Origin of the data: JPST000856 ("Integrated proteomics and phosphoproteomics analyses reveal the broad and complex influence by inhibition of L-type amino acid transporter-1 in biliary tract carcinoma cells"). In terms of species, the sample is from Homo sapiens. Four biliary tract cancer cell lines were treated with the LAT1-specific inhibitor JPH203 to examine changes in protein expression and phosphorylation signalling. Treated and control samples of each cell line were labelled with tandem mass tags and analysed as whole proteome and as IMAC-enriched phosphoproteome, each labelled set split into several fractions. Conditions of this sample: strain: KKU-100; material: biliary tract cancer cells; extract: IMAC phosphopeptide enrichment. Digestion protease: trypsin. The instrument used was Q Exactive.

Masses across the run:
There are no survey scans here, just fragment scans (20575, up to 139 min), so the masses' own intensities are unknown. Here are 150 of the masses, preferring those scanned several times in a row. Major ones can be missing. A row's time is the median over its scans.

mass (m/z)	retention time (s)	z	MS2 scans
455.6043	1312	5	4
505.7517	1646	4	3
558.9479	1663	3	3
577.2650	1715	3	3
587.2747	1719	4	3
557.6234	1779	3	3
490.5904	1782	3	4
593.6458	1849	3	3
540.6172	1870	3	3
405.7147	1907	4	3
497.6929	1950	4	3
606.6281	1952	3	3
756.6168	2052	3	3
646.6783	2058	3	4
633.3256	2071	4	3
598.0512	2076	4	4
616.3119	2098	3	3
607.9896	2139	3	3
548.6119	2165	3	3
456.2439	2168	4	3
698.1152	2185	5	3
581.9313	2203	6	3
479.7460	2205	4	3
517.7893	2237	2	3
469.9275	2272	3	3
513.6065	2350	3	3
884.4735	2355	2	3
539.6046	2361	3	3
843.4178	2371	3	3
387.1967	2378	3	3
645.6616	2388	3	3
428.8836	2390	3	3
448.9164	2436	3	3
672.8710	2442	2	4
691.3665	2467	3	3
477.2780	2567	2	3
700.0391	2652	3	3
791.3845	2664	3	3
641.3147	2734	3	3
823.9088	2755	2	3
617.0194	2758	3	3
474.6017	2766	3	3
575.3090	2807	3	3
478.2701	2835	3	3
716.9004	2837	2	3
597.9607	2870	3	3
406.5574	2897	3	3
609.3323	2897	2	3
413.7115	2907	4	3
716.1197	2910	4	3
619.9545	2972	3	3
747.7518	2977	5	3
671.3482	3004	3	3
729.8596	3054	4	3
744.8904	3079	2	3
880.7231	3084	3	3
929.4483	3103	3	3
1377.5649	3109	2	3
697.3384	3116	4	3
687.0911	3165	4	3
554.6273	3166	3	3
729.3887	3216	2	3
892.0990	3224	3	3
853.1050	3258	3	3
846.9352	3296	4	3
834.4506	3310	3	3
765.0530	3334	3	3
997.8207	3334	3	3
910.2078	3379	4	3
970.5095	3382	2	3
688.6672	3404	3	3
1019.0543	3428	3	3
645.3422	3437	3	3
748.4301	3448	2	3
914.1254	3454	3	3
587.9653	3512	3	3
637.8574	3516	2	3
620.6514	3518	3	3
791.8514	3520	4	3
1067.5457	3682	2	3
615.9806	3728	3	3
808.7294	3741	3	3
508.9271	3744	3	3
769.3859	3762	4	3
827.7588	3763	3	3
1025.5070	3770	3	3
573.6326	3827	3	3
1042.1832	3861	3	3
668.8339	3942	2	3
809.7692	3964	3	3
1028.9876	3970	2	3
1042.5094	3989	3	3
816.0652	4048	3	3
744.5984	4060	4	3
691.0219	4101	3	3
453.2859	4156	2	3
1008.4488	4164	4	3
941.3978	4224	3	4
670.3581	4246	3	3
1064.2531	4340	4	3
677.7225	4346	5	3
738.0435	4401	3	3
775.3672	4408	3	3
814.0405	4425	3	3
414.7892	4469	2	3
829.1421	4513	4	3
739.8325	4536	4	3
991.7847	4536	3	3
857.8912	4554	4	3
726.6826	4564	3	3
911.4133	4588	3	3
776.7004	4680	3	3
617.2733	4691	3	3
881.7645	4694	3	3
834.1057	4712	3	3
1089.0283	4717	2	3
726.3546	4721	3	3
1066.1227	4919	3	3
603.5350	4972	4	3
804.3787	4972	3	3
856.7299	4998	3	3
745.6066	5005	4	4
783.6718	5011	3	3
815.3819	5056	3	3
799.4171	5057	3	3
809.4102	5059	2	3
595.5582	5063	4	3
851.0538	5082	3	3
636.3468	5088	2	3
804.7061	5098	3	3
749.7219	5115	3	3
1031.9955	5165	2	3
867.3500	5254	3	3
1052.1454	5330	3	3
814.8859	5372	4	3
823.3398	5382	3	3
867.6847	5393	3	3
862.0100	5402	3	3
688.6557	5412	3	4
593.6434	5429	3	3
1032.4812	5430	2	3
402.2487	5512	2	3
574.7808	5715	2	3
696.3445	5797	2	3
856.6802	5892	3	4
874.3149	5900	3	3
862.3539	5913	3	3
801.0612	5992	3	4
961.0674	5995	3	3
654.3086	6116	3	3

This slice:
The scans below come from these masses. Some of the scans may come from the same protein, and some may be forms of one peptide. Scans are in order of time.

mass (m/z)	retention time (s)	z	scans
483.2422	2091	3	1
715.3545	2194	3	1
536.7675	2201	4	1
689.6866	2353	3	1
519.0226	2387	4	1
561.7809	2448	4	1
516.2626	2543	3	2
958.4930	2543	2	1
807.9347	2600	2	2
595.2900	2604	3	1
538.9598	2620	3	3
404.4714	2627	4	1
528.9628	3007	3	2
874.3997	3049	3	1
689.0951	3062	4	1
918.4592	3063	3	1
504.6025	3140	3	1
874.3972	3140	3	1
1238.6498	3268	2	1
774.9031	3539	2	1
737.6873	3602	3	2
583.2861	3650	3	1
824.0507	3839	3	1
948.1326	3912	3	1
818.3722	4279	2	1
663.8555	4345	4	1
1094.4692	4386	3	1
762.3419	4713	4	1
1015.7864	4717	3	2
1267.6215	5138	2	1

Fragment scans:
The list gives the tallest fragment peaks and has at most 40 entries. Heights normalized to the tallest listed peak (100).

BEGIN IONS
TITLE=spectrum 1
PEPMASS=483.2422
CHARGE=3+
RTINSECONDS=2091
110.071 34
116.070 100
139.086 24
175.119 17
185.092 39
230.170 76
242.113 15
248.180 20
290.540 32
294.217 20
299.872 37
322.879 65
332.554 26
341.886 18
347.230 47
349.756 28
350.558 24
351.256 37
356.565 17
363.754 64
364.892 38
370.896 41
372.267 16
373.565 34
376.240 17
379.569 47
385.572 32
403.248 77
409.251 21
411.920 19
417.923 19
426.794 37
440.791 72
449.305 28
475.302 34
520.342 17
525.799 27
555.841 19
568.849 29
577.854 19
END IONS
Assignments: y1 = 116.07; cleaved tag = 230.17; b4-NH3(2+) = 440.79; b2-NH3(2+) = 363.75; y2-H3PO4 = 185.09; b4(2+) = 449.31; b1(2+) = 294.22; b2(2+) = 372.27
Top candidate: (+229.16)-K(+229.16)RPGS(+79.97)TS(+79.97)P
Est. probability: 0.55
Could also be: (+229.16)-K(+229.16)RPGST(+79.97)S(+79.97)P, 0.40

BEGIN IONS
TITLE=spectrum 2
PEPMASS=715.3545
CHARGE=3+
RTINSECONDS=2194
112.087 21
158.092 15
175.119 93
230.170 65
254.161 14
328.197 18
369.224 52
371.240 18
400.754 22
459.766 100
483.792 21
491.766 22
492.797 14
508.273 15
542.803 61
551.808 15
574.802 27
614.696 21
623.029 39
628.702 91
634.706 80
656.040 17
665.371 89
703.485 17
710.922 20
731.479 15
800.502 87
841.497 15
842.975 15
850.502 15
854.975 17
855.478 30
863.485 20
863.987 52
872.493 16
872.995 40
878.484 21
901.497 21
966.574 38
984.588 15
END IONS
Assignments: y8-CH4SO(2+) = 459.77; y1 = 175.12; y6-CH4SO = 665.37; b4-H3PO4 = 800.50; cleaved tag = 230.17; y10-H3PO4(2+) = 574.80; b4-H3PO4(2+) = 400.75; y8(2+) = 491.77; imm. R-NH3 = 112.09; y3 = 371.24; a3 = 703.49; b3 = 731.48; y1-NH3 = 158.09
Top candidate: (+229.16)-GSK(+229.16)S(+79.97)PS(+79.97)PRPNM(+15.99)PVR
Est. probability: 0.90

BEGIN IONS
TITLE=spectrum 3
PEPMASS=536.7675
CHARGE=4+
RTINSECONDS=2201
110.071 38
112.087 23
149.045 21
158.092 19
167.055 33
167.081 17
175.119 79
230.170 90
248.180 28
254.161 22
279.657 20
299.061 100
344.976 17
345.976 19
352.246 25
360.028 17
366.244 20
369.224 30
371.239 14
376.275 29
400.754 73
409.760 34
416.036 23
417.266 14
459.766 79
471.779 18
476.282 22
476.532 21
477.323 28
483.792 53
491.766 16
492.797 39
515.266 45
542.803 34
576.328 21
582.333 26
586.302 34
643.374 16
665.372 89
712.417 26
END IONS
The same neutral mass as scan 2, in a different charge state and at about the same time. The peaks in common include scan 2's y1, y3 and y8(2+).
Assignments: cleaved tag = 230.17; y6-CH4SO = 665.37; y1 = 175.12; y8-CH4SO(2+) = 459.77; b4-H3PO4(2+) = 400.75; imm. R-NH3 = 112.09; b3(2+) = 366.24; y1-NH3 = 158.09; y8(2+) = 491.77; y3 = 371.24
Top candidate: (+229.16)-GSK(+229.16)S(+79.97)PS(+79.97)PRPNM(+15.99)PVR
Est. probability: 0.85

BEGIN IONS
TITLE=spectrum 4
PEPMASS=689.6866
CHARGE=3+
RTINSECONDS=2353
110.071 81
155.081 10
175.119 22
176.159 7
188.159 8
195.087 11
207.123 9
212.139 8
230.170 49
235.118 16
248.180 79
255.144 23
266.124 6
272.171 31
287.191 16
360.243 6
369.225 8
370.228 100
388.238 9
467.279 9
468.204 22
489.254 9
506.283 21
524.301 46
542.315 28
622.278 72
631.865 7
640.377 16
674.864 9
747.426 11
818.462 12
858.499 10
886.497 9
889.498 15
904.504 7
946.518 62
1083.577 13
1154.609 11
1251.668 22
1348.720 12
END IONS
Assignments: b2-H3PO4 = 370.23; imm. H = 110.07; b4 = 622.28; y9 = 946.52; cleaved tag = 230.17; b4-H3PO4 = 524.30; y2 = 272.17; y2-NH3 = 255.14; y12 = 1251.67; y1 = 175.12; b2 = 468.20; y4 = 506.28; int PH = 235.12; b1 = 287.19; y8 = 889.50; y10 = 1083.58; y13 = 1348.72; y7 = 818.46; int HG = 195.09; y11 = 1154.61; y6 = 747.43; int PG = 155.08; int PH-CO = 207.12; b8-H3PO4 = 886.50; y13(2+) = 674.86; y4-NH3 = 489.25; b3-H3PO4 = 467.28; int AHG = 266.12
Top candidate: (+229.16)-GT(+79.97)PGPPPAHGAALQPHPR
Est. probability: 0.99

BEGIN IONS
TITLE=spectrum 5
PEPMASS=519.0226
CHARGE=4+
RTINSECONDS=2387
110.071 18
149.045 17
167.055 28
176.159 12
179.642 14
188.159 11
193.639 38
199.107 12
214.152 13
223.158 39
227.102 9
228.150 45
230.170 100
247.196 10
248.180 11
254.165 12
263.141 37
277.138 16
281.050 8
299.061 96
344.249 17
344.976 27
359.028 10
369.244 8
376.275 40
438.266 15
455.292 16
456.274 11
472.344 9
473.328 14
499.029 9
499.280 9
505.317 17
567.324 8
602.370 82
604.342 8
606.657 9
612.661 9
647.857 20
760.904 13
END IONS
Assignments: cleaved tag = 230.17; y3 = 602.37; b2-H3PO4(2+) = 228.15; y1 = 376.28; b1(2+) = 193.64; y2 = 505.32; b2(2+) = 277.14; b2-H3PO4 = 455.29
Top candidate: (+229.16)-RS(+79.97)PESC(+57.02)SK(+229.16)PEK(+229.16) at M+1
Est. probability: 0.60

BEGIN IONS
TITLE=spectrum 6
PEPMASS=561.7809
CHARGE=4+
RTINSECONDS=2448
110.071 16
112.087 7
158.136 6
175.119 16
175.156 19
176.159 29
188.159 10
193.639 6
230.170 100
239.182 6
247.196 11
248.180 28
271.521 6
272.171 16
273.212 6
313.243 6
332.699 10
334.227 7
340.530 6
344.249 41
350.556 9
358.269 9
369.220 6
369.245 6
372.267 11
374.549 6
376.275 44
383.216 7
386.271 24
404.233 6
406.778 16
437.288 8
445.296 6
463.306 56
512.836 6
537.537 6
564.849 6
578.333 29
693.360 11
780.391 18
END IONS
Assignments: no ion series assigned
Top candidate: unassigned

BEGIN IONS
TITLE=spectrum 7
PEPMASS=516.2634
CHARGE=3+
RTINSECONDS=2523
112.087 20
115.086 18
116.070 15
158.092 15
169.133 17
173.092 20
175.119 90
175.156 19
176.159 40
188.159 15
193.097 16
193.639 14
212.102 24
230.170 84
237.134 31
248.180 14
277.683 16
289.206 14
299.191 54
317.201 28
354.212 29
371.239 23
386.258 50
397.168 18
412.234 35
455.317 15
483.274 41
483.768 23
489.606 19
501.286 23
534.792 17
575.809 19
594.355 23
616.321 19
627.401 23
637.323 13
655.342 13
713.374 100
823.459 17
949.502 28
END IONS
Assignments: y6 = 713.37; y1 = 175.12; cleaved tag = 230.17; b3-H3PO4 = 483.27; y3-NH3 = 354.21; y8-NH3 = 949.50; y3 = 371.24; y8(2+) = 483.77; imm. R-NH3 = 112.09; y5 = 616.32; y10(2+) = 575.81; b1 = 397.17; y1-NH3 = 158.09
Top candidate: (+229.16)-S(+79.97)PSPRPNMPVR
Est. probability: 0.65
Could also be: (+229.16)-SPS(+79.97)PRPNMPVR, 0.35

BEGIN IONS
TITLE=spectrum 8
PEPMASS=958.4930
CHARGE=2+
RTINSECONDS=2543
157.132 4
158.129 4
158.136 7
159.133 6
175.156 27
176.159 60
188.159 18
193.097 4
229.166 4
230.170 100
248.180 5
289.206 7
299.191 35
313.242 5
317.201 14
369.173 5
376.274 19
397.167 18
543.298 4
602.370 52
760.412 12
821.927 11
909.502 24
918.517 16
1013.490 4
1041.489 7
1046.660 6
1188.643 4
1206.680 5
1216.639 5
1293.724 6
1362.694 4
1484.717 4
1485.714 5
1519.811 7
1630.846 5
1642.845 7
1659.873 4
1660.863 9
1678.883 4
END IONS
Assignments: cleaved tag = 230.17; y3 = 602.37; precursor-H3PO4(2+) = 909.50; y1 = 376.27; b1 = 397.17; y9(2+) = 760.41; y9 = 1519.81; y7 = 1293.72; y5 = 1046.66; b7-H3PO4 = 1216.64; y6 = 1206.68; a1 = 369.17
Top candidate: (+229.16)-S(+79.97)PESC(+57.02)SK(+229.16)PEK(+229.16)
Est. probability: 0.99

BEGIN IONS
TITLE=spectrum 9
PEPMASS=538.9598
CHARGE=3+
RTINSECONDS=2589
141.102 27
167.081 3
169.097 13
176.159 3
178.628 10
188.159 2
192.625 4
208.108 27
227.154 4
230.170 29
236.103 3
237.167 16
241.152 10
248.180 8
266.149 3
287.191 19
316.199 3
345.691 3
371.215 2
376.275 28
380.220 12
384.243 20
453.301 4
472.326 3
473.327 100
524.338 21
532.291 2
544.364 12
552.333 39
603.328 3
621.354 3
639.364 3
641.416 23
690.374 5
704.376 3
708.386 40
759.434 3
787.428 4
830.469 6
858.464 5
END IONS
Assignments: y2 = 473.33; b6-H3PO4 = 708.39; b4 = 552.33; cleaved tag = 230.17; y1 = 376.28; int PA-CO = 141.10; y4 = 641.42; a4 = 524.34; b2 = 384.24; b1 = 287.19; y2(2+) = 237.17; int PA = 169.10; y3 = 544.36; a3 = 453.30; b5 = 639.36; b5-H2O = 621.35; int PPA = 266.15
Top candidate: (+229.16)-GPPASS(+79.97)PAPAPK(+229.16)
Est. probability: 0.98

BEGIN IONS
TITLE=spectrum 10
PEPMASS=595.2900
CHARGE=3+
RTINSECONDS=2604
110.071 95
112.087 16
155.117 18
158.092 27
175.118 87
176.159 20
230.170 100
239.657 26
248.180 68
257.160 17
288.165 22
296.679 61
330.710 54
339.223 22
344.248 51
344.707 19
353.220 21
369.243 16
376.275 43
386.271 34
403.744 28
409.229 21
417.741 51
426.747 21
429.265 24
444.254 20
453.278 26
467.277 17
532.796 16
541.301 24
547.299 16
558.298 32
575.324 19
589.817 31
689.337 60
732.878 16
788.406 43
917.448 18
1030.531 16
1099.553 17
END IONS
Assignments: cleaved tag = 230.17; imm. H = 110.07; y1 = 175.12; b3-H3PO4(2+) = 296.68; y6-CH4SO = 689.34; b5-H3PO4(2+) = 417.74; y7-CH4SO = 788.41; b1 = 386.27; y5-CH4SO = 558.30; b8-H3PO4(2+) = 589.82; y1-NH3 = 158.09; b4-H3PO4(2+) = 353.22; y4-CH4SO = 444.25; y8-CH4SO = 917.45; y2-NH3 = 257.16; b6-H3PO4(2+) = 467.28; y9-CH4SO = 1030.53; imm. R-NH3 = 112.09; b7-H3PO4(2+) = 532.80
Top candidate: (+229.16)-RHS(+79.97)LEVMNSM(+15.99)VR
Est. probability: 0.99

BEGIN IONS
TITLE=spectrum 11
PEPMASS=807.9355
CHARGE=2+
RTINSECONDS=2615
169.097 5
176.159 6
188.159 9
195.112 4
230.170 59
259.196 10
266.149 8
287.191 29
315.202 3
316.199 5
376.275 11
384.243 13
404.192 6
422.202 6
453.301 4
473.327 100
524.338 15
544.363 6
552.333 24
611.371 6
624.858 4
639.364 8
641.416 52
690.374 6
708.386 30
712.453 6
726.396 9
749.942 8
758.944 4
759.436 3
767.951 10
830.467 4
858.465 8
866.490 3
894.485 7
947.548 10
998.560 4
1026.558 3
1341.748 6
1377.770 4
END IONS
The same neutral mass as scan 9, in a different charge state and at about the same time. The peaks in common include that scan's b1, b2, b4, b5, y1, y2, y3 and y4.
Assignments: y2 = 473.33; cleaved tag = 230.17; y4 = 641.42; b6-H3PO4 = 708.39; b1 = 287.19; b4 = 552.33; a4 = 524.34; b2 = 384.24; y1 = 376.28; a1 = 259.20; int PPA = 266.15; b5 = 639.36; y3 = 544.36; y5 = 712.45; a5 = 611.37; int PA = 169.10; int PP = 195.11; a3 = 453.30; precursor-H3PO4(2+) = 758.94
Top candidate: (+229.16)-GPPASS(+79.97)PAPAPK(+229.16)
Est. probability: 0.98

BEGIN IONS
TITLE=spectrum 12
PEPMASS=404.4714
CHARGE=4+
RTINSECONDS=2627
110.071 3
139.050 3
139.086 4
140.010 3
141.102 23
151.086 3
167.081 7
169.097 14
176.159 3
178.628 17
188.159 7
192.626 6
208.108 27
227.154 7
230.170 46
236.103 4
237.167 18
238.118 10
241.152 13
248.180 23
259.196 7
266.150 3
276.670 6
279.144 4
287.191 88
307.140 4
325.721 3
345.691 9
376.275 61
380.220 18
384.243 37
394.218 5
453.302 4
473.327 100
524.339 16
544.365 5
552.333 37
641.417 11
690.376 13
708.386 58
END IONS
Same neutral mass as scan 11, at another charge and at about the same time. The peaks in common include that scan's b1, b2, b4, y1, y2, y3 and y4.
Assignments: y2 = 473.33; b1 = 287.19; y1 = 376.28; b6-H3PO4 = 708.39; cleaved tag = 230.17; b2 = 384.24; b4 = 552.33; int PA-CO = 141.10; y2(2+) = 237.17; a4 = 524.34; int PA = 169.10; y4 = 641.42; a1 = 259.20; y3 = 544.37; a3 = 453.30; int PPA = 266.15
Top candidate: (+229.16)-GPPASS(+79.97)PAPAPK(+229.16)
Est. probability: 0.90
Could also be: (+229.16)-GPPAS(+79.97)SPAPAPK(+229.16), 0.10

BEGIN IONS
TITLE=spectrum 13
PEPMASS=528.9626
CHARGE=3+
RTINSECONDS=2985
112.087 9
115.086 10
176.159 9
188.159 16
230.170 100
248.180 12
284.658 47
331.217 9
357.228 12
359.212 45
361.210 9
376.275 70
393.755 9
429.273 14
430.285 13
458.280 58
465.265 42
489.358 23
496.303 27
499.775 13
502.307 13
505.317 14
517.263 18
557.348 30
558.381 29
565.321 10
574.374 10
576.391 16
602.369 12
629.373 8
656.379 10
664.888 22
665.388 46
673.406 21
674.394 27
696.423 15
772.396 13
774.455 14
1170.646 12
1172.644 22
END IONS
Assignments: cleaved tag = 230.17; y1 = 376.28; b2 = 458.28; b1 = 359.21; b6(2+) = 465.27; b3 = 557.35; y3-H3PO4 = 558.38; precursor-H3PO4(3+) = 496.30; y2 = 489.36; y4-H3PO4 = 673.41; b4-NH3 = 696.42; y5-H3PO4 = 774.46; a2 = 430.29; b7-H3PO4(2+) = 499.78; b4(2+) = 357.23; imm. R-NH3 = 112.09; a1 = 331.22
Top candidate: (+229.16)-EVVRTDS(+79.97)LK(+229.16)
Est. probability: 0.90
Could also be: (+229.16)-EVVRT(+79.97)DSLK(+229.16), 0.10

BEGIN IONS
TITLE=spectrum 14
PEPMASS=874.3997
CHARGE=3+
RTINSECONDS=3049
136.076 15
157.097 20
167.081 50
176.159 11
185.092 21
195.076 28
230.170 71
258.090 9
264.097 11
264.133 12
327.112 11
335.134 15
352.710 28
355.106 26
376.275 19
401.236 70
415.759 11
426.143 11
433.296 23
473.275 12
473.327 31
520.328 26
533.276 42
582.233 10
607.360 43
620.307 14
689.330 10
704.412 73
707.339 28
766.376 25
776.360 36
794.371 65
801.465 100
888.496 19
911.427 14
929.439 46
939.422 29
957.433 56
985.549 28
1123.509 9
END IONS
Assignments: y6 = 801.47; y5 = 704.41; cleaved tag = 230.17; y6(2+) = 401.24; b6 = 794.37; b7 = 957.43; int SP-H2O = 167.08; a7 = 929.44; y4 = 607.36; b3 = 533.28; b6-H2O = 776.36; b7-H2O = 939.42; y5(2+) = 352.71; b5 = 707.34; y8 = 985.55; y3 = 520.33; a6 = 766.38; y2 = 433.30; int SP = 185.09; int SP-CO = 157.10; y1 = 376.28; y7 = 888.50; imm. Y = 136.08; b4 = 620.31; b5-H2O = 689.33; b9-H3PO4 = 1123.51; int PC(+57.02) = 258.09
Top candidate: (+229.16)-STDSSSYPS(+79.97)PC(+57.02)ASPSPPSSGK(+229.16)
Est. probability: 0.55
Could also be: (+229.16)-STDSSSYPSPC(+57.02)AS(+79.97)PSPPSSGK(+229.16), 0.40

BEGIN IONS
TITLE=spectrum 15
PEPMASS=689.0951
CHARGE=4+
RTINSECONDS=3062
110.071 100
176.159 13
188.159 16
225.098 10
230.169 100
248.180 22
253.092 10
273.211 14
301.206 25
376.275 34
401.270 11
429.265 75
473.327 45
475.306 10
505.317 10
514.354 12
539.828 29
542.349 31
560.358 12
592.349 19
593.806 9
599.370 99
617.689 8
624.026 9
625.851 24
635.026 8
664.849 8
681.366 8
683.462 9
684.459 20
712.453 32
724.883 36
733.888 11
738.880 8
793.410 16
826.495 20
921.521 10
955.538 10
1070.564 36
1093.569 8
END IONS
Assignments: imm. H = 110.07; cleaved tag = 230.17; b4 = 599.37; b2 = 429.27; y9-H3PO4(2+) = 724.88; b8 = 1070.56; y1 = 376.28; b5 = 712.45; b3 = 542.35; y5(2+) = 539.83; b1 = 301.21; y7(2+) = 625.85; b6 = 826.50; a5 = 684.46; y3 = 592.35; y10-H3PO4(2+) = 793.41; a1 = 273.21; a3 = 514.35; a2 = 401.27; y2 = 505.32; int DH = 253.09; y4(2+) = 475.31; int DH-CO = 225.10; b7 = 955.54; y8-H2O(2+) = 681.37
Top candidate: (+229.16)-AQLGINEDHS(+79.97)EGDEK(+229.16)SEK(+229.16)
Est. probability: 0.99

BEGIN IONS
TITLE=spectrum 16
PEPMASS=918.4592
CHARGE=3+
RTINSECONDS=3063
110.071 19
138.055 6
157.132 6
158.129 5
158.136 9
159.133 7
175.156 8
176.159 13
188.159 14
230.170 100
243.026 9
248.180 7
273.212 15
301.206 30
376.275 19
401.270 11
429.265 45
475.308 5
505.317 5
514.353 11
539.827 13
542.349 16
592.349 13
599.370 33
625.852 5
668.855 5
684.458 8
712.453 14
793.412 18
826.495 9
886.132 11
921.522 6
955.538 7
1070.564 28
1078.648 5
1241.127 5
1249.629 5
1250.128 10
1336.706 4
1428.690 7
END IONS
The same neutral mass as scan 15, at another charge and at about the same time. The peaks in common include that scan's b7, b8, y1, y2, y3, y4(2+), y5(2+) and y7(2+).
Assignments: cleaved tag = 230.17; b2 = 429.27; b4 = 599.37; b1 = 301.21; b8 = 1070.56; imm. H = 110.07; y1 = 376.28; y10-H3PO4(2+) = 793.41; b3 = 542.35; a1 = 273.21; b5 = 712.45; y3 = 592.35; y5(2+) = 539.83; a3 = 514.35; a2 = 401.27; b6 = 826.50; a5 = 684.46; b7 = 955.54; y4(2+) = 475.31; y5 = 1078.65; y7(2+) = 625.85; y2 = 505.32
Top candidate: (+229.16)-AQLGINEDHS(+79.97)EGDEK(+229.16)SEK(+229.16)
Est. probability: 0.99

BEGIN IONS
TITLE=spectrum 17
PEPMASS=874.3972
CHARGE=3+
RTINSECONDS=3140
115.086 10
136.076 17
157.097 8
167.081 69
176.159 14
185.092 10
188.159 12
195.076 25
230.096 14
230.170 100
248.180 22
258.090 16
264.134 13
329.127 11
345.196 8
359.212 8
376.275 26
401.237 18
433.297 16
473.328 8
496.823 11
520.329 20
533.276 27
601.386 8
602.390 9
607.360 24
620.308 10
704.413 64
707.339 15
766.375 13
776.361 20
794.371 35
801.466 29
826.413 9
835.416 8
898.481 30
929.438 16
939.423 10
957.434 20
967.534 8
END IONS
Assignments: cleaved tag = 230.17; int PS-H2O = 167.08; y5 = 704.41; b6 = 794.37; y6 = 801.47; b3 = 533.28; y1 = 376.28; y4 = 607.36; b6-H2O = 776.36; y3 = 520.33; b7 = 957.43; y6(2+) = 401.24; imm. Y = 136.08; a7 = 929.44; int PC(+57.02) = 258.09; y2 = 433.30; b5 = 707.34; int PC(+57.02)-CO = 230.10; a6 = 766.38; int PC(+57.02)A = 329.13; b7-H2O = 939.42; b4 = 620.31; int PS = 185.09; int PS-CO = 157.10; y8-H3PO4 = 967.53
Top candidate: (+229.16)-STDSSSYPSPC(+57.02)ASPS(+79.97)PPSSGK(+229.16)
Est. probability: 0.55
Could also be: (+229.16)-STDSSSYPS(+79.97)PC(+57.02)ASPSPPSSGK(+229.16), 0.25; (+229.16)-STDSSSYPSPC(+57.02)AS(+79.97)PSPPSSGK(+229.16), 0.20

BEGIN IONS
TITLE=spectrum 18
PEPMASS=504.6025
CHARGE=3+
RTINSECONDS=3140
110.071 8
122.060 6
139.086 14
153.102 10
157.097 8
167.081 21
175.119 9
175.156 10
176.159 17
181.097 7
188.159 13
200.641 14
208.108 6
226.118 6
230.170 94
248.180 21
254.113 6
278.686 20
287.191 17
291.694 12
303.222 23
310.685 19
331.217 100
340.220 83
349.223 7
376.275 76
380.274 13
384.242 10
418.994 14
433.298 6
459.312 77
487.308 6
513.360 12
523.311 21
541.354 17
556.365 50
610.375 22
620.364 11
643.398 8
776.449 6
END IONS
Assignments: b1 = 331.22; cleaved tag = 230.17; y2-CH4SO = 459.31; y1 = 376.28; y3-CH4SO = 556.37; a1 = 303.22; b4-H3PO4 = 610.38; y2 = 523.31; y3-CH4SO(2+) = 278.69; y3(2+) = 310.69; b3 = 541.35; a3 = 513.36; y3 = 620.36; y4-CH4SO = 643.40
Top candidate: (+229.16)-TPLS(+79.97)PSPM(+15.99)K(+229.16)
Est. probability: 0.85
Could also be: (+229.16)-TPLSPS(+79.97)PM(+15.99)K(+229.16), 0.15

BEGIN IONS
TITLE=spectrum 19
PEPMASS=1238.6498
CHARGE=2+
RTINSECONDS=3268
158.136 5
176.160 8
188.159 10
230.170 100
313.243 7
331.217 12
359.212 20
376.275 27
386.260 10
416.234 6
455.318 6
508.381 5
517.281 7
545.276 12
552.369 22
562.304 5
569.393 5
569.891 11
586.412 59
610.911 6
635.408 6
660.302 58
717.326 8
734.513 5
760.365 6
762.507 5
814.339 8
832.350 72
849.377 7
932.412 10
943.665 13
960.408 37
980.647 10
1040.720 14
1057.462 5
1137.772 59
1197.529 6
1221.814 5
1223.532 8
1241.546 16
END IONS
Assignments: cleaved tag = 230.17; b6 = 832.35; y6 = 1137.77; y3 = 586.41; b4 = 660.30; b7 = 960.41; y1 = 376.28; int PPK(+229.16) = 552.37; b1 = 359.21; b10-H3PO4 = 1241.55; y5 = 1040.72; y4 = 943.67; b3 = 545.28; a1 = 331.22; a7 = 932.41; b6-H2O = 814.34; b5 = 717.33; a3 = 517.28; int PK(+229.16) = 455.32; b2 = 416.23; b8 = 1057.46; int PPK(+229.16)PL = 762.51
Top candidate: (+229.16)-EGEDGDQPTT(+79.97)PPK(+229.16)PLK(+229.16)
Est. probability: 0.95

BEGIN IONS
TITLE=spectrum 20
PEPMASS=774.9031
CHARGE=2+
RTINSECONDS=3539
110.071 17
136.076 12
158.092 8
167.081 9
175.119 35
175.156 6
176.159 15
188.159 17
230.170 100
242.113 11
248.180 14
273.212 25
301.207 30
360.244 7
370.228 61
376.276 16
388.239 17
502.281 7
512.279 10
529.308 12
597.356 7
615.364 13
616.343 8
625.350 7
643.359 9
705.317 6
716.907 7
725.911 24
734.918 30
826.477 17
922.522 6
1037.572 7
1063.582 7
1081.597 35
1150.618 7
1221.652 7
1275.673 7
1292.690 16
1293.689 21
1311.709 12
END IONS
Assignments: cleaved tag = 230.17; b2-H3PO4 = 370.23; y1 = 175.12; y11 = 1081.60; b1 = 301.21; a1 = 273.21; precursor-H3PO4(2+) = 725.91; y8 = 826.48; y5 = 529.31; int SPG = 242.11; y5-NH3 = 512.28; y6 = 616.34; y1-NH3 = 158.09; y12-H3PO4 = 1150.62; y11-H2O = 1063.58; b5-H3PO4 = 625.35; b8-H3PO4 = 922.52; b5-H2O = 705.32
Top candidate: (+229.16)-AS(+79.97)PGTPLSPGSLR
Est. probability: 0.95

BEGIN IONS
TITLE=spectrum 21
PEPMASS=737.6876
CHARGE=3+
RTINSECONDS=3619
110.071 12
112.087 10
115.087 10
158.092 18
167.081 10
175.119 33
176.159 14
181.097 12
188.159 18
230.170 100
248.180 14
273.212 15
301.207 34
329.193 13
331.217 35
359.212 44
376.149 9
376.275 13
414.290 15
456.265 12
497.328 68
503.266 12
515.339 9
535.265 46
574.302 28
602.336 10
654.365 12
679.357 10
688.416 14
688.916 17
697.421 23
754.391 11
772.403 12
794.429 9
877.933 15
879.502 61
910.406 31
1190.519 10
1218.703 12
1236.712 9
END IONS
Assignments: cleaved tag = 230.17; y4 = 535.27; b1 = 359.21; a1 = 331.22; y1 = 175.12; y7 = 910.41; y1-NH3 = 158.09; y15-H3PO4(2+) = 877.93; b4 = 654.37; b2 = 456.27; b9-H3PO4(2+) = 602.34; imm. R-NH3 = 112.09; y10-H3PO4 = 1190.52; int PYD = 376.15
Top candidate: (+229.16)-EPPTIRPNS(+79.97)PYDLC(+57.02)SR
Est. probability: 0.90

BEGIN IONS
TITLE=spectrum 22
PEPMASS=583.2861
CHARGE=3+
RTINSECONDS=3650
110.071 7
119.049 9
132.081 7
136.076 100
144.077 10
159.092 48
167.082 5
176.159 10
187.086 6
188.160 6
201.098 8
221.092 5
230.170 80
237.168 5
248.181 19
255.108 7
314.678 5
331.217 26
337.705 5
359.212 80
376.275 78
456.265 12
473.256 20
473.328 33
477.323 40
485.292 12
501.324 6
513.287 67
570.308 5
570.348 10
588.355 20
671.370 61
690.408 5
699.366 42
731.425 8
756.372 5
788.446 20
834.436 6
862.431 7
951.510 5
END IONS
Assignments: imm. Y = 136.08; b1 = 359.21; cleaved tag = 230.17; y1 = 376.28; b3 = 513.29; a4 = 671.37; imm. W = 159.09; b4 = 699.37; y2 = 477.32; a1 = 331.22; y6-H3PO4 = 788.45; y3-NH3 = 588.36; b2 = 456.27; a3 = 485.29; y5-H3PO4 = 731.43; b5 = 862.43; a5 = 834.44; y4-H3PO4(2+) = 337.71; int YG = 221.09; y7-H3PO4 = 951.51
Top candidate: (+229.16)-EPGWYGGS(+79.97)QTK(+229.16)
Est. probability: 0.99

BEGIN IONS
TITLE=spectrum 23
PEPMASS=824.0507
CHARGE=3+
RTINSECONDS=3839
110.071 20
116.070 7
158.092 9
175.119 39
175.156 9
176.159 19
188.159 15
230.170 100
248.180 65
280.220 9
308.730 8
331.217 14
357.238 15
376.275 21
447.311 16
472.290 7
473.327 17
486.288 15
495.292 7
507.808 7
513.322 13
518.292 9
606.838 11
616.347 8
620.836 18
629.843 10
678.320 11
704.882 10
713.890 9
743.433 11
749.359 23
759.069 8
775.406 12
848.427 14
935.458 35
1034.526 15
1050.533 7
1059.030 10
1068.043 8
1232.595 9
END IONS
Assignments: cleaved tag = 230.17; y1 = 175.12; y8 = 935.46; y6 = 749.36; b6-H3PO4(2+) = 486.29; y9 = 1034.53; b3-H3PO4(2+) = 357.24; y7 = 848.43; y5 = 678.32; y11-H3PO4 = 1232.60; y1-NH3 = 158.09; y4 = 518.29
Top candidate: (+229.16)-K(+229.16)GS(+79.97)SGNAS(+79.97)EVSVAC(+57.02)LTER
Est. probability: 0.90
Could also be: (+229.16)-K(+229.16)GSS(+79.97)GNAS(+79.97)EVSVAC(+57.02)LTER, 0.05

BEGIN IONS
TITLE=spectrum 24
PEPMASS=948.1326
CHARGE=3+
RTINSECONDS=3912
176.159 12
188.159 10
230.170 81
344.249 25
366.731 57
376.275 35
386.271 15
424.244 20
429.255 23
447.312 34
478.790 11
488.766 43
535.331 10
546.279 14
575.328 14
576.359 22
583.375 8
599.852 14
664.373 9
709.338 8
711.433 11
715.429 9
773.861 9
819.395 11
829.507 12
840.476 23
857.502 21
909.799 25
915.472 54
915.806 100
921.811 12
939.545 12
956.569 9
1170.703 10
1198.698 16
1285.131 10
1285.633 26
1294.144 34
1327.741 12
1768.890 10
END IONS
Assignments: precursor-H3PO4(3+)+i = 915.81; cleaved tag = 230.17; y4(2+) = 366.73; precursor-H3PO4(3+) = 915.47; y6(2+) = 488.77; y1 = 376.28; y2 = 447.31; b5(2+) = 429.26; b5-NH3 = 840.48; y3 = 576.36; b5 = 857.50; y5(2+) = 424.24; b8 = 1198.70; b1 = 386.27; b8(2+) = 599.85; y7(2+) = 546.28; a5 = 829.51; b6-NH3 = 939.55; b9 = 1327.74; b6(2+) = 478.79; b4-NH3 = 711.43; b13-H3PO4 = 1768.89; a8 = 1170.70; b7(2+) = 535.33; y4-NH3 = 715.43; y11-H3PO4(2+) = 773.86; b9(2+) = 664.37; b6 = 956.57; b3-NH3 = 583.38; y10-H3PO4(2+) = 709.34
Top candidate: (+229.16)-RTIQEVLEEQS(+79.97)EDEDREAK(+229.16)
Est. probability: 0.99

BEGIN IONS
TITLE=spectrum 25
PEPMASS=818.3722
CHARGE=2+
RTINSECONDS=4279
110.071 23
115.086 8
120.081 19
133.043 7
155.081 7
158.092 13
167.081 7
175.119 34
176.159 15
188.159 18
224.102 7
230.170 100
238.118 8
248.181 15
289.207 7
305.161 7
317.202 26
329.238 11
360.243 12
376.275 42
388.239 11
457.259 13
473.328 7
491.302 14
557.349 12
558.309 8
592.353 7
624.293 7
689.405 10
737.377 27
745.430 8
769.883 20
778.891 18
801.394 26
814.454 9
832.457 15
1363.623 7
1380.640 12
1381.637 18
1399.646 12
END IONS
Assignments: cleaved tag = 230.17; y1 = 175.12; y6 = 737.38; b7-H3PO4 = 801.39; b1 = 317.20; imm. F = 120.08; y1-NH3 = 158.09; b3-H3PO4 = 457.26; a2 = 360.24; b2 = 388.24; b4-H3PO4 = 558.31; y5 = 624.29; a1 = 289.21; imm. C(cam) = 133.04; y2-NH3 = 305.16
Top candidate: (+229.16)-SAS(+79.97)TAGDIAC(+57.02)AFR
Est. probability: 0.90
Could also be: (+229.16)-SAST(+79.97)AGDIAC(+57.02)AFR, 0.10

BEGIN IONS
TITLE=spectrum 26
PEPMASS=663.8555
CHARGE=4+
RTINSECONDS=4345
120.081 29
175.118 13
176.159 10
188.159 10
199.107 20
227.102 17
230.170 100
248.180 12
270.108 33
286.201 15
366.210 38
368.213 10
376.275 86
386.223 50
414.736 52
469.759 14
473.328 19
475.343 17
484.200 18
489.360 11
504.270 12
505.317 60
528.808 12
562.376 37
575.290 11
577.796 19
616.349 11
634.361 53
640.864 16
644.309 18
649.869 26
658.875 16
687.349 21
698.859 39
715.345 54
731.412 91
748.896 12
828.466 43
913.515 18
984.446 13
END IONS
Assignments: cleaved tag = 230.17; y4 = 731.41; y1 = 376.28; y2 = 505.32; y3 = 634.36; y5(2+) = 414.74; b2-H3PO4 = 386.22; y5 = 828.47; b8(2+) = 698.86; y4(2+) = 366.21; b8-H3PO4(2+) = 649.87; int EP-CO = 199.11; b6(2+) = 577.80; b2 = 484.20; int PK(+229.16)SEIE = 913.52; int EP = 227.10; b4(2+) = 469.76; b6-H3PO4(2+) = 528.81; b5-H2O(2+) = 504.27; y3-H2O = 616.35
Top candidate: (+229.16)-SS(+79.97)PK(+229.16)SEIEVISEPPEEK(+229.16)
Est. probability: 0.60
Could also be: (+229.16)-S(+79.97)SPK(+229.16)SEIEVISEPPEEK(+229.16), 0.35

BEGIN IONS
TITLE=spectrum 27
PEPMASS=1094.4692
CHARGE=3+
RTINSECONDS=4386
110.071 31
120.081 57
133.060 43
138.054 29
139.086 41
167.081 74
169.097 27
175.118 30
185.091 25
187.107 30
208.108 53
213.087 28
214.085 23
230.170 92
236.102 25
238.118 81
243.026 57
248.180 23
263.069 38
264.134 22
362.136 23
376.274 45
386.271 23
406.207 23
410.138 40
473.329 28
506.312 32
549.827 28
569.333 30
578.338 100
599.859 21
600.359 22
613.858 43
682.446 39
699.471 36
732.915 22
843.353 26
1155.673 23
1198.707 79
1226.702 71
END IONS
Assignments: b10(2+) = 578.34; cleaved tag = 230.17; a11 = 1198.71; b11 = 1226.70; imm. F = 120.08; b11(2+) = 613.86; y1 = 133.06; int FM(+15.99)D = 410.14; b4-NH3 = 682.45; b4 = 699.47; b8(2+) = 506.31; b10-H2O(2+) = 569.33; b9(2+) = 549.83; b10 = 1155.67; b1 = 386.27; int M(+15.99)DV = 362.14
Top candidate: (+229.16)-RLLSPAGSSGAPAS(+79.97)PAC(+57.02)SS(+79.97)PPSSEFM(+15.99)DVN
Est. probability: 0.30
Could also be: (+229.16)-RLLSPAGSSGAPASPAC(+57.02)SS(+79.97)PPSS(+79.97)EFM(+15.99)DVN, 0.10; (+229.16)-RLLSPAGSSGAPAS(+79.97)PAC(+57.02)SSPPSS(+79.97)EFM(+15.99)DVN, 0.10; (+229.16)-RLLSPAGSSGAPASPAC(+57.02)SS(+79.97)PPS(+79.97)SEFM(+15.99)DVN, 0.10

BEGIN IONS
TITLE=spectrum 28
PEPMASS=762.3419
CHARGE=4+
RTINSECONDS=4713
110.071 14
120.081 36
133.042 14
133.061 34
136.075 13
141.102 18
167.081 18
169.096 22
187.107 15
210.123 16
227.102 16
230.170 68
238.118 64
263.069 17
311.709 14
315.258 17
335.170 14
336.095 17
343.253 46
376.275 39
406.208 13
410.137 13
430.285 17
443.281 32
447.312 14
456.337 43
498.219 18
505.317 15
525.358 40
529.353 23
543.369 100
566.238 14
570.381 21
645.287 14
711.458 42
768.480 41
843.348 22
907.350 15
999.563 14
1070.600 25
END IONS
Assignments: b3 = 543.37; cleaved tag = 230.17; b1 = 343.25; b2 = 456.34; b5 = 711.46; b6 = 768.48; b3-H2O = 525.36; imm. F = 120.08; y1 = 133.06; b10 = 1070.60; int PA = 169.10; int PPSSE = 498.22; int PA-CO = 141.10; int M(+15.99)D = 263.07; int PAS(+79.97) = 336.10; a1 = 315.26; b9 = 999.56; int PPSSEF = 645.29; imm. C(cam) = 133.04; int FM(+15.99)D = 410.14
Top candidate: (+229.16)-LLSPAGSSGAPAS(+79.97)PAC(+57.02)SSPPSSEFM(+15.99)DVN at M+1
Est. probability: 0.40
Could also be: (+229.16)-LLSPAGSSGAPASPAC(+57.02)SS(+79.97)PPSSEFM(+15.99)DVN at M+1, 0.25; (+229.16)-LLSPAGSSGAPASPAC(+57.02)SSPPS(+79.97)SEFM(+15.99)DVN at M+1, 0.10; (+229.16)-LLSPAGSSGAPASPAC(+57.02)SSPPSS(+79.97)EFM(+15.99)DVN at M+1, 0.10

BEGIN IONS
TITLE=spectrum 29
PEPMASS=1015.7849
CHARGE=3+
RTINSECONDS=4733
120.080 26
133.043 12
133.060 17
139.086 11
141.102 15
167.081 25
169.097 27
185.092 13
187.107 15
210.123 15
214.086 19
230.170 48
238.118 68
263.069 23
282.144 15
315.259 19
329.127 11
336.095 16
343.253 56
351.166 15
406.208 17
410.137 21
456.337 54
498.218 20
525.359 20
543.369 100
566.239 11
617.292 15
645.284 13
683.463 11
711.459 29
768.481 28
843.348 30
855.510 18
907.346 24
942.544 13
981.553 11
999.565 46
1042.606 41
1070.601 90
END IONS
Assignments: b3 = 543.37; b10 = 1070.60; b1 = 343.25; b2 = 456.34; cleaved tag = 230.17; b9 = 999.57; a10 = 1042.61; b5 = 711.46; b6 = 768.48; int PA = 169.10; imm. F = 120.08; int SP-H2O = 167.08; int M(+15.99)D = 263.07; int FM(+15.99)D = 410.14; b3-H2O = 525.36; int PPSSE = 498.22; a1 = 315.26; b7 = 855.51; y1 = 133.06; int PAS(+79.97) = 336.10; int SPP = 282.14; int PA-CO = 141.10; int PPSSEF = 645.28; b8 = 942.54; int SP = 185.09; imm. C(cam) = 133.04; b9-H2O = 981.55; a5 = 683.46; int PAC(+57.02) = 329.13
Top candidate: (+229.16)-LLSPAGSSGAPAS(+79.97)PAC(+57.02)SSPPSSEFM(+15.99)DVN
Est. probability: 0.40
Could also be: (+229.16)-LLSPAGSSGAPASPAC(+57.02)SS(+79.97)PPSSEFM(+15.99)DVN, 0.30; (+229.16)-LLSPAGSSGAPASPAC(+57.02)SSPPSS(+79.97)EFM(+15.99)DVN, 0.10; (+229.16)-LLSPAGSSGAPASPAC(+57.02)SSPPS(+79.97)SEFM(+15.99)DVN, 0.10

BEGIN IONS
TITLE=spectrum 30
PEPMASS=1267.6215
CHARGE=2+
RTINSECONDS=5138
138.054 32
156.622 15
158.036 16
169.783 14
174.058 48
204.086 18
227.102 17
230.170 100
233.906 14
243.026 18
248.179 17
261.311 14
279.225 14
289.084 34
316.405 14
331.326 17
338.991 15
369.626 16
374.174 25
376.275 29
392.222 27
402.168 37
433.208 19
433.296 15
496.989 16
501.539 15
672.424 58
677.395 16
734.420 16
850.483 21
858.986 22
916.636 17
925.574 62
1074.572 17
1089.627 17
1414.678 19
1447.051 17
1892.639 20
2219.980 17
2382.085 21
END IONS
Assignments: cleaved tag = 230.17; y7 = 925.57; y5 = 672.42; b1 = 174.06; b3 = 402.17; b2 = 289.08; y1 = 376.28; a3 = 374.17; int DLFG = 433.21; y8-H2O = 1074.57; y2 = 433.30
Top candidate: (+42.01)-MDLFGDLPEPERS(+79.97)PRPAAGK(+229.16)
Est. probability: 0.90

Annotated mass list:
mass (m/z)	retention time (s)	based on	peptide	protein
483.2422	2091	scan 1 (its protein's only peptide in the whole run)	(+229.16)-K(+229.16)RPGS(+79.97)TS(+79.97)P (site uncertain)	WDR74 (rests on one peptide)
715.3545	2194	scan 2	(+229.16)-GSK(+229.16)S(+79.97)PS(+79.97)PRPNM(+15.99)PVR	YTHDC2
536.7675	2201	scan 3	(+229.16)-GSK(+229.16)S(+79.97)PS(+79.97)PRPNM(+15.99)PVR	YTHDC2
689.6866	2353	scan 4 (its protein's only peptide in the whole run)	(+229.16)-GT(+79.97)PGPPPAHGAALQPHPR	TRIP6 (rests on one peptide)
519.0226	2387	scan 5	(+229.16)-RS(+79.97)PESC(+57.02)SK(+229.16)PEK(+229.16) at M+1 (uncertain)	MLLT1, if the peptide is right
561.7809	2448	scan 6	no label	-
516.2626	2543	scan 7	(+229.16)-S(+79.97)PSPRPNMPVR (site uncertain)	YTHDC2
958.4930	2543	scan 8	(+229.16)-S(+79.97)PESC(+57.02)SK(+229.16)PEK(+229.16)	MLLT1
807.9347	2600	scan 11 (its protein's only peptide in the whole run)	(+229.16)-GPPASS(+79.97)PAPAPK(+229.16)	ZYX (rests on one peptide)
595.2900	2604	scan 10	(+229.16)-RHS(+79.97)LEVMNSM(+15.99)VR	PTPN14
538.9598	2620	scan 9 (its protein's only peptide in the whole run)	(+229.16)-GPPASS(+79.97)PAPAPK(+229.16)	ZYX (rests on one peptide)
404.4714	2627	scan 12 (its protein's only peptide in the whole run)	(+229.16)-GPPASS(+79.97)PAPAPK(+229.16) (site uncertain)	ZYX (rests on one peptide)
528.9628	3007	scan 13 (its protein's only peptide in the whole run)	(+229.16)-EVVRTDS(+79.97)LK(+229.16) (site uncertain)	NR4A2 (or a close relative) (rests on one peptide)
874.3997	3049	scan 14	(+229.16)-STDSSSYPS(+79.97)PC(+57.02)ASPSPPSSGK(+229.16) (site uncertain)	YTHDC2
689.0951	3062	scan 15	(+229.16)-AQLGINEDHS(+79.97)EGDEK(+229.16)SEK(+229.16)	SPECC1L
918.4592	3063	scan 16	(+229.16)-AQLGINEDHS(+79.97)EGDEK(+229.16)SEK(+229.16)	SPECC1L
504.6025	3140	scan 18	(+229.16)-TPLS(+79.97)PSPM(+15.99)K(+229.16) (site uncertain)	SPECC1L
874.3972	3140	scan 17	(+229.16)-STDSSSYPSPC(+57.02)ASPS(+79.97)PPSSGK(+229.16) (site uncertain)	YTHDC2
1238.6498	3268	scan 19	(+229.16)-EGEDGDQPTT(+79.97)PPK(+229.16)PLK(+229.16)	LIG1
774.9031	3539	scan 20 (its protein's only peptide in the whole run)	(+229.16)-AS(+79.97)PGTPLSPGSLR	SLCO4A1 (rests on one peptide)
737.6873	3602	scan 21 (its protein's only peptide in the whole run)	(+229.16)-EPPTIRPNS(+79.97)PYDLC(+57.02)SR	USP28 (rests on one peptide)
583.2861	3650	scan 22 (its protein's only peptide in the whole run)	(+229.16)-EPGWYGGS(+79.97)QTK(+229.16)	GPR137 (or a close relative) (rests on one peptide)
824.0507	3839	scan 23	(+229.16)-K(+229.16)GS(+79.97)SGNAS(+79.97)EVSVAC(+57.02)LTER (site uncertain)	SPECC1L
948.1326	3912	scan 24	(+229.16)-RTIQEVLEEQS(+79.97)EDEDREAK(+229.16)	LIG1
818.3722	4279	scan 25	(+229.16)-SAS(+79.97)TAGDIAC(+57.02)AFR (site uncertain)	SRGAP2
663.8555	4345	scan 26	(+229.16)-SS(+79.97)PK(+229.16)SEIEVISEPPEEK(+229.16) (site uncertain)	SRGAP2
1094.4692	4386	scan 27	(+229.16)-RLLSPAGSSGAPAS(+79.97)PAC(+57.02)SS(+79.97)PPSSEFM(+15.99)DVN (only a guess)	USP11, if the peptide is right
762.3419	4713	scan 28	(+229.16)-LLSPAGSSGAPAS(+79.97)PAC(+57.02)SSPPSSEFM(+15.99)DVN at M+1 (only a guess)	USP11, if the peptide is right
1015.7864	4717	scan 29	(+229.16)-LLSPAGSSGAPAS(+79.97)PAC(+57.02)SSPPSSEFM(+15.99)DVN (site uncertain)	USP11
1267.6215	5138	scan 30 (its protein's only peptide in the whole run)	(+42.01)-MDLFGDLPEPERS(+79.97)PRPAAGK(+229.16)	ILKAP (rests on one peptide)

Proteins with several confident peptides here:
- Scans 2, 3, 7, 14 and 17: 3 peptides of 3'-5' RNA helicase YTHDC2 (YTHDC2, Q9H6S0). These scans cover residues 1255-1289 of its 1430 residues.
- Scans 15, 16, 18 and 23: 3 peptides of Cytospin-A (SPECC1L, Q69YQ0). These scans cover residues 211-228, 382-399 and 865-873 of its 1117 residues.
- Scans 19 and 24: 2 peptides of DNA ligase 1 (LIG1, P18858). These scans cover residues 131-149 and 174-189 of its 919 residues.
- Scans 25 and 26: 2 peptides of SLIT-ROBO Rho GTPase-activating protein 2 (SRGAP2, O75044). These scans cover residues 795-811 and 1011-1023 of its 1071 residues.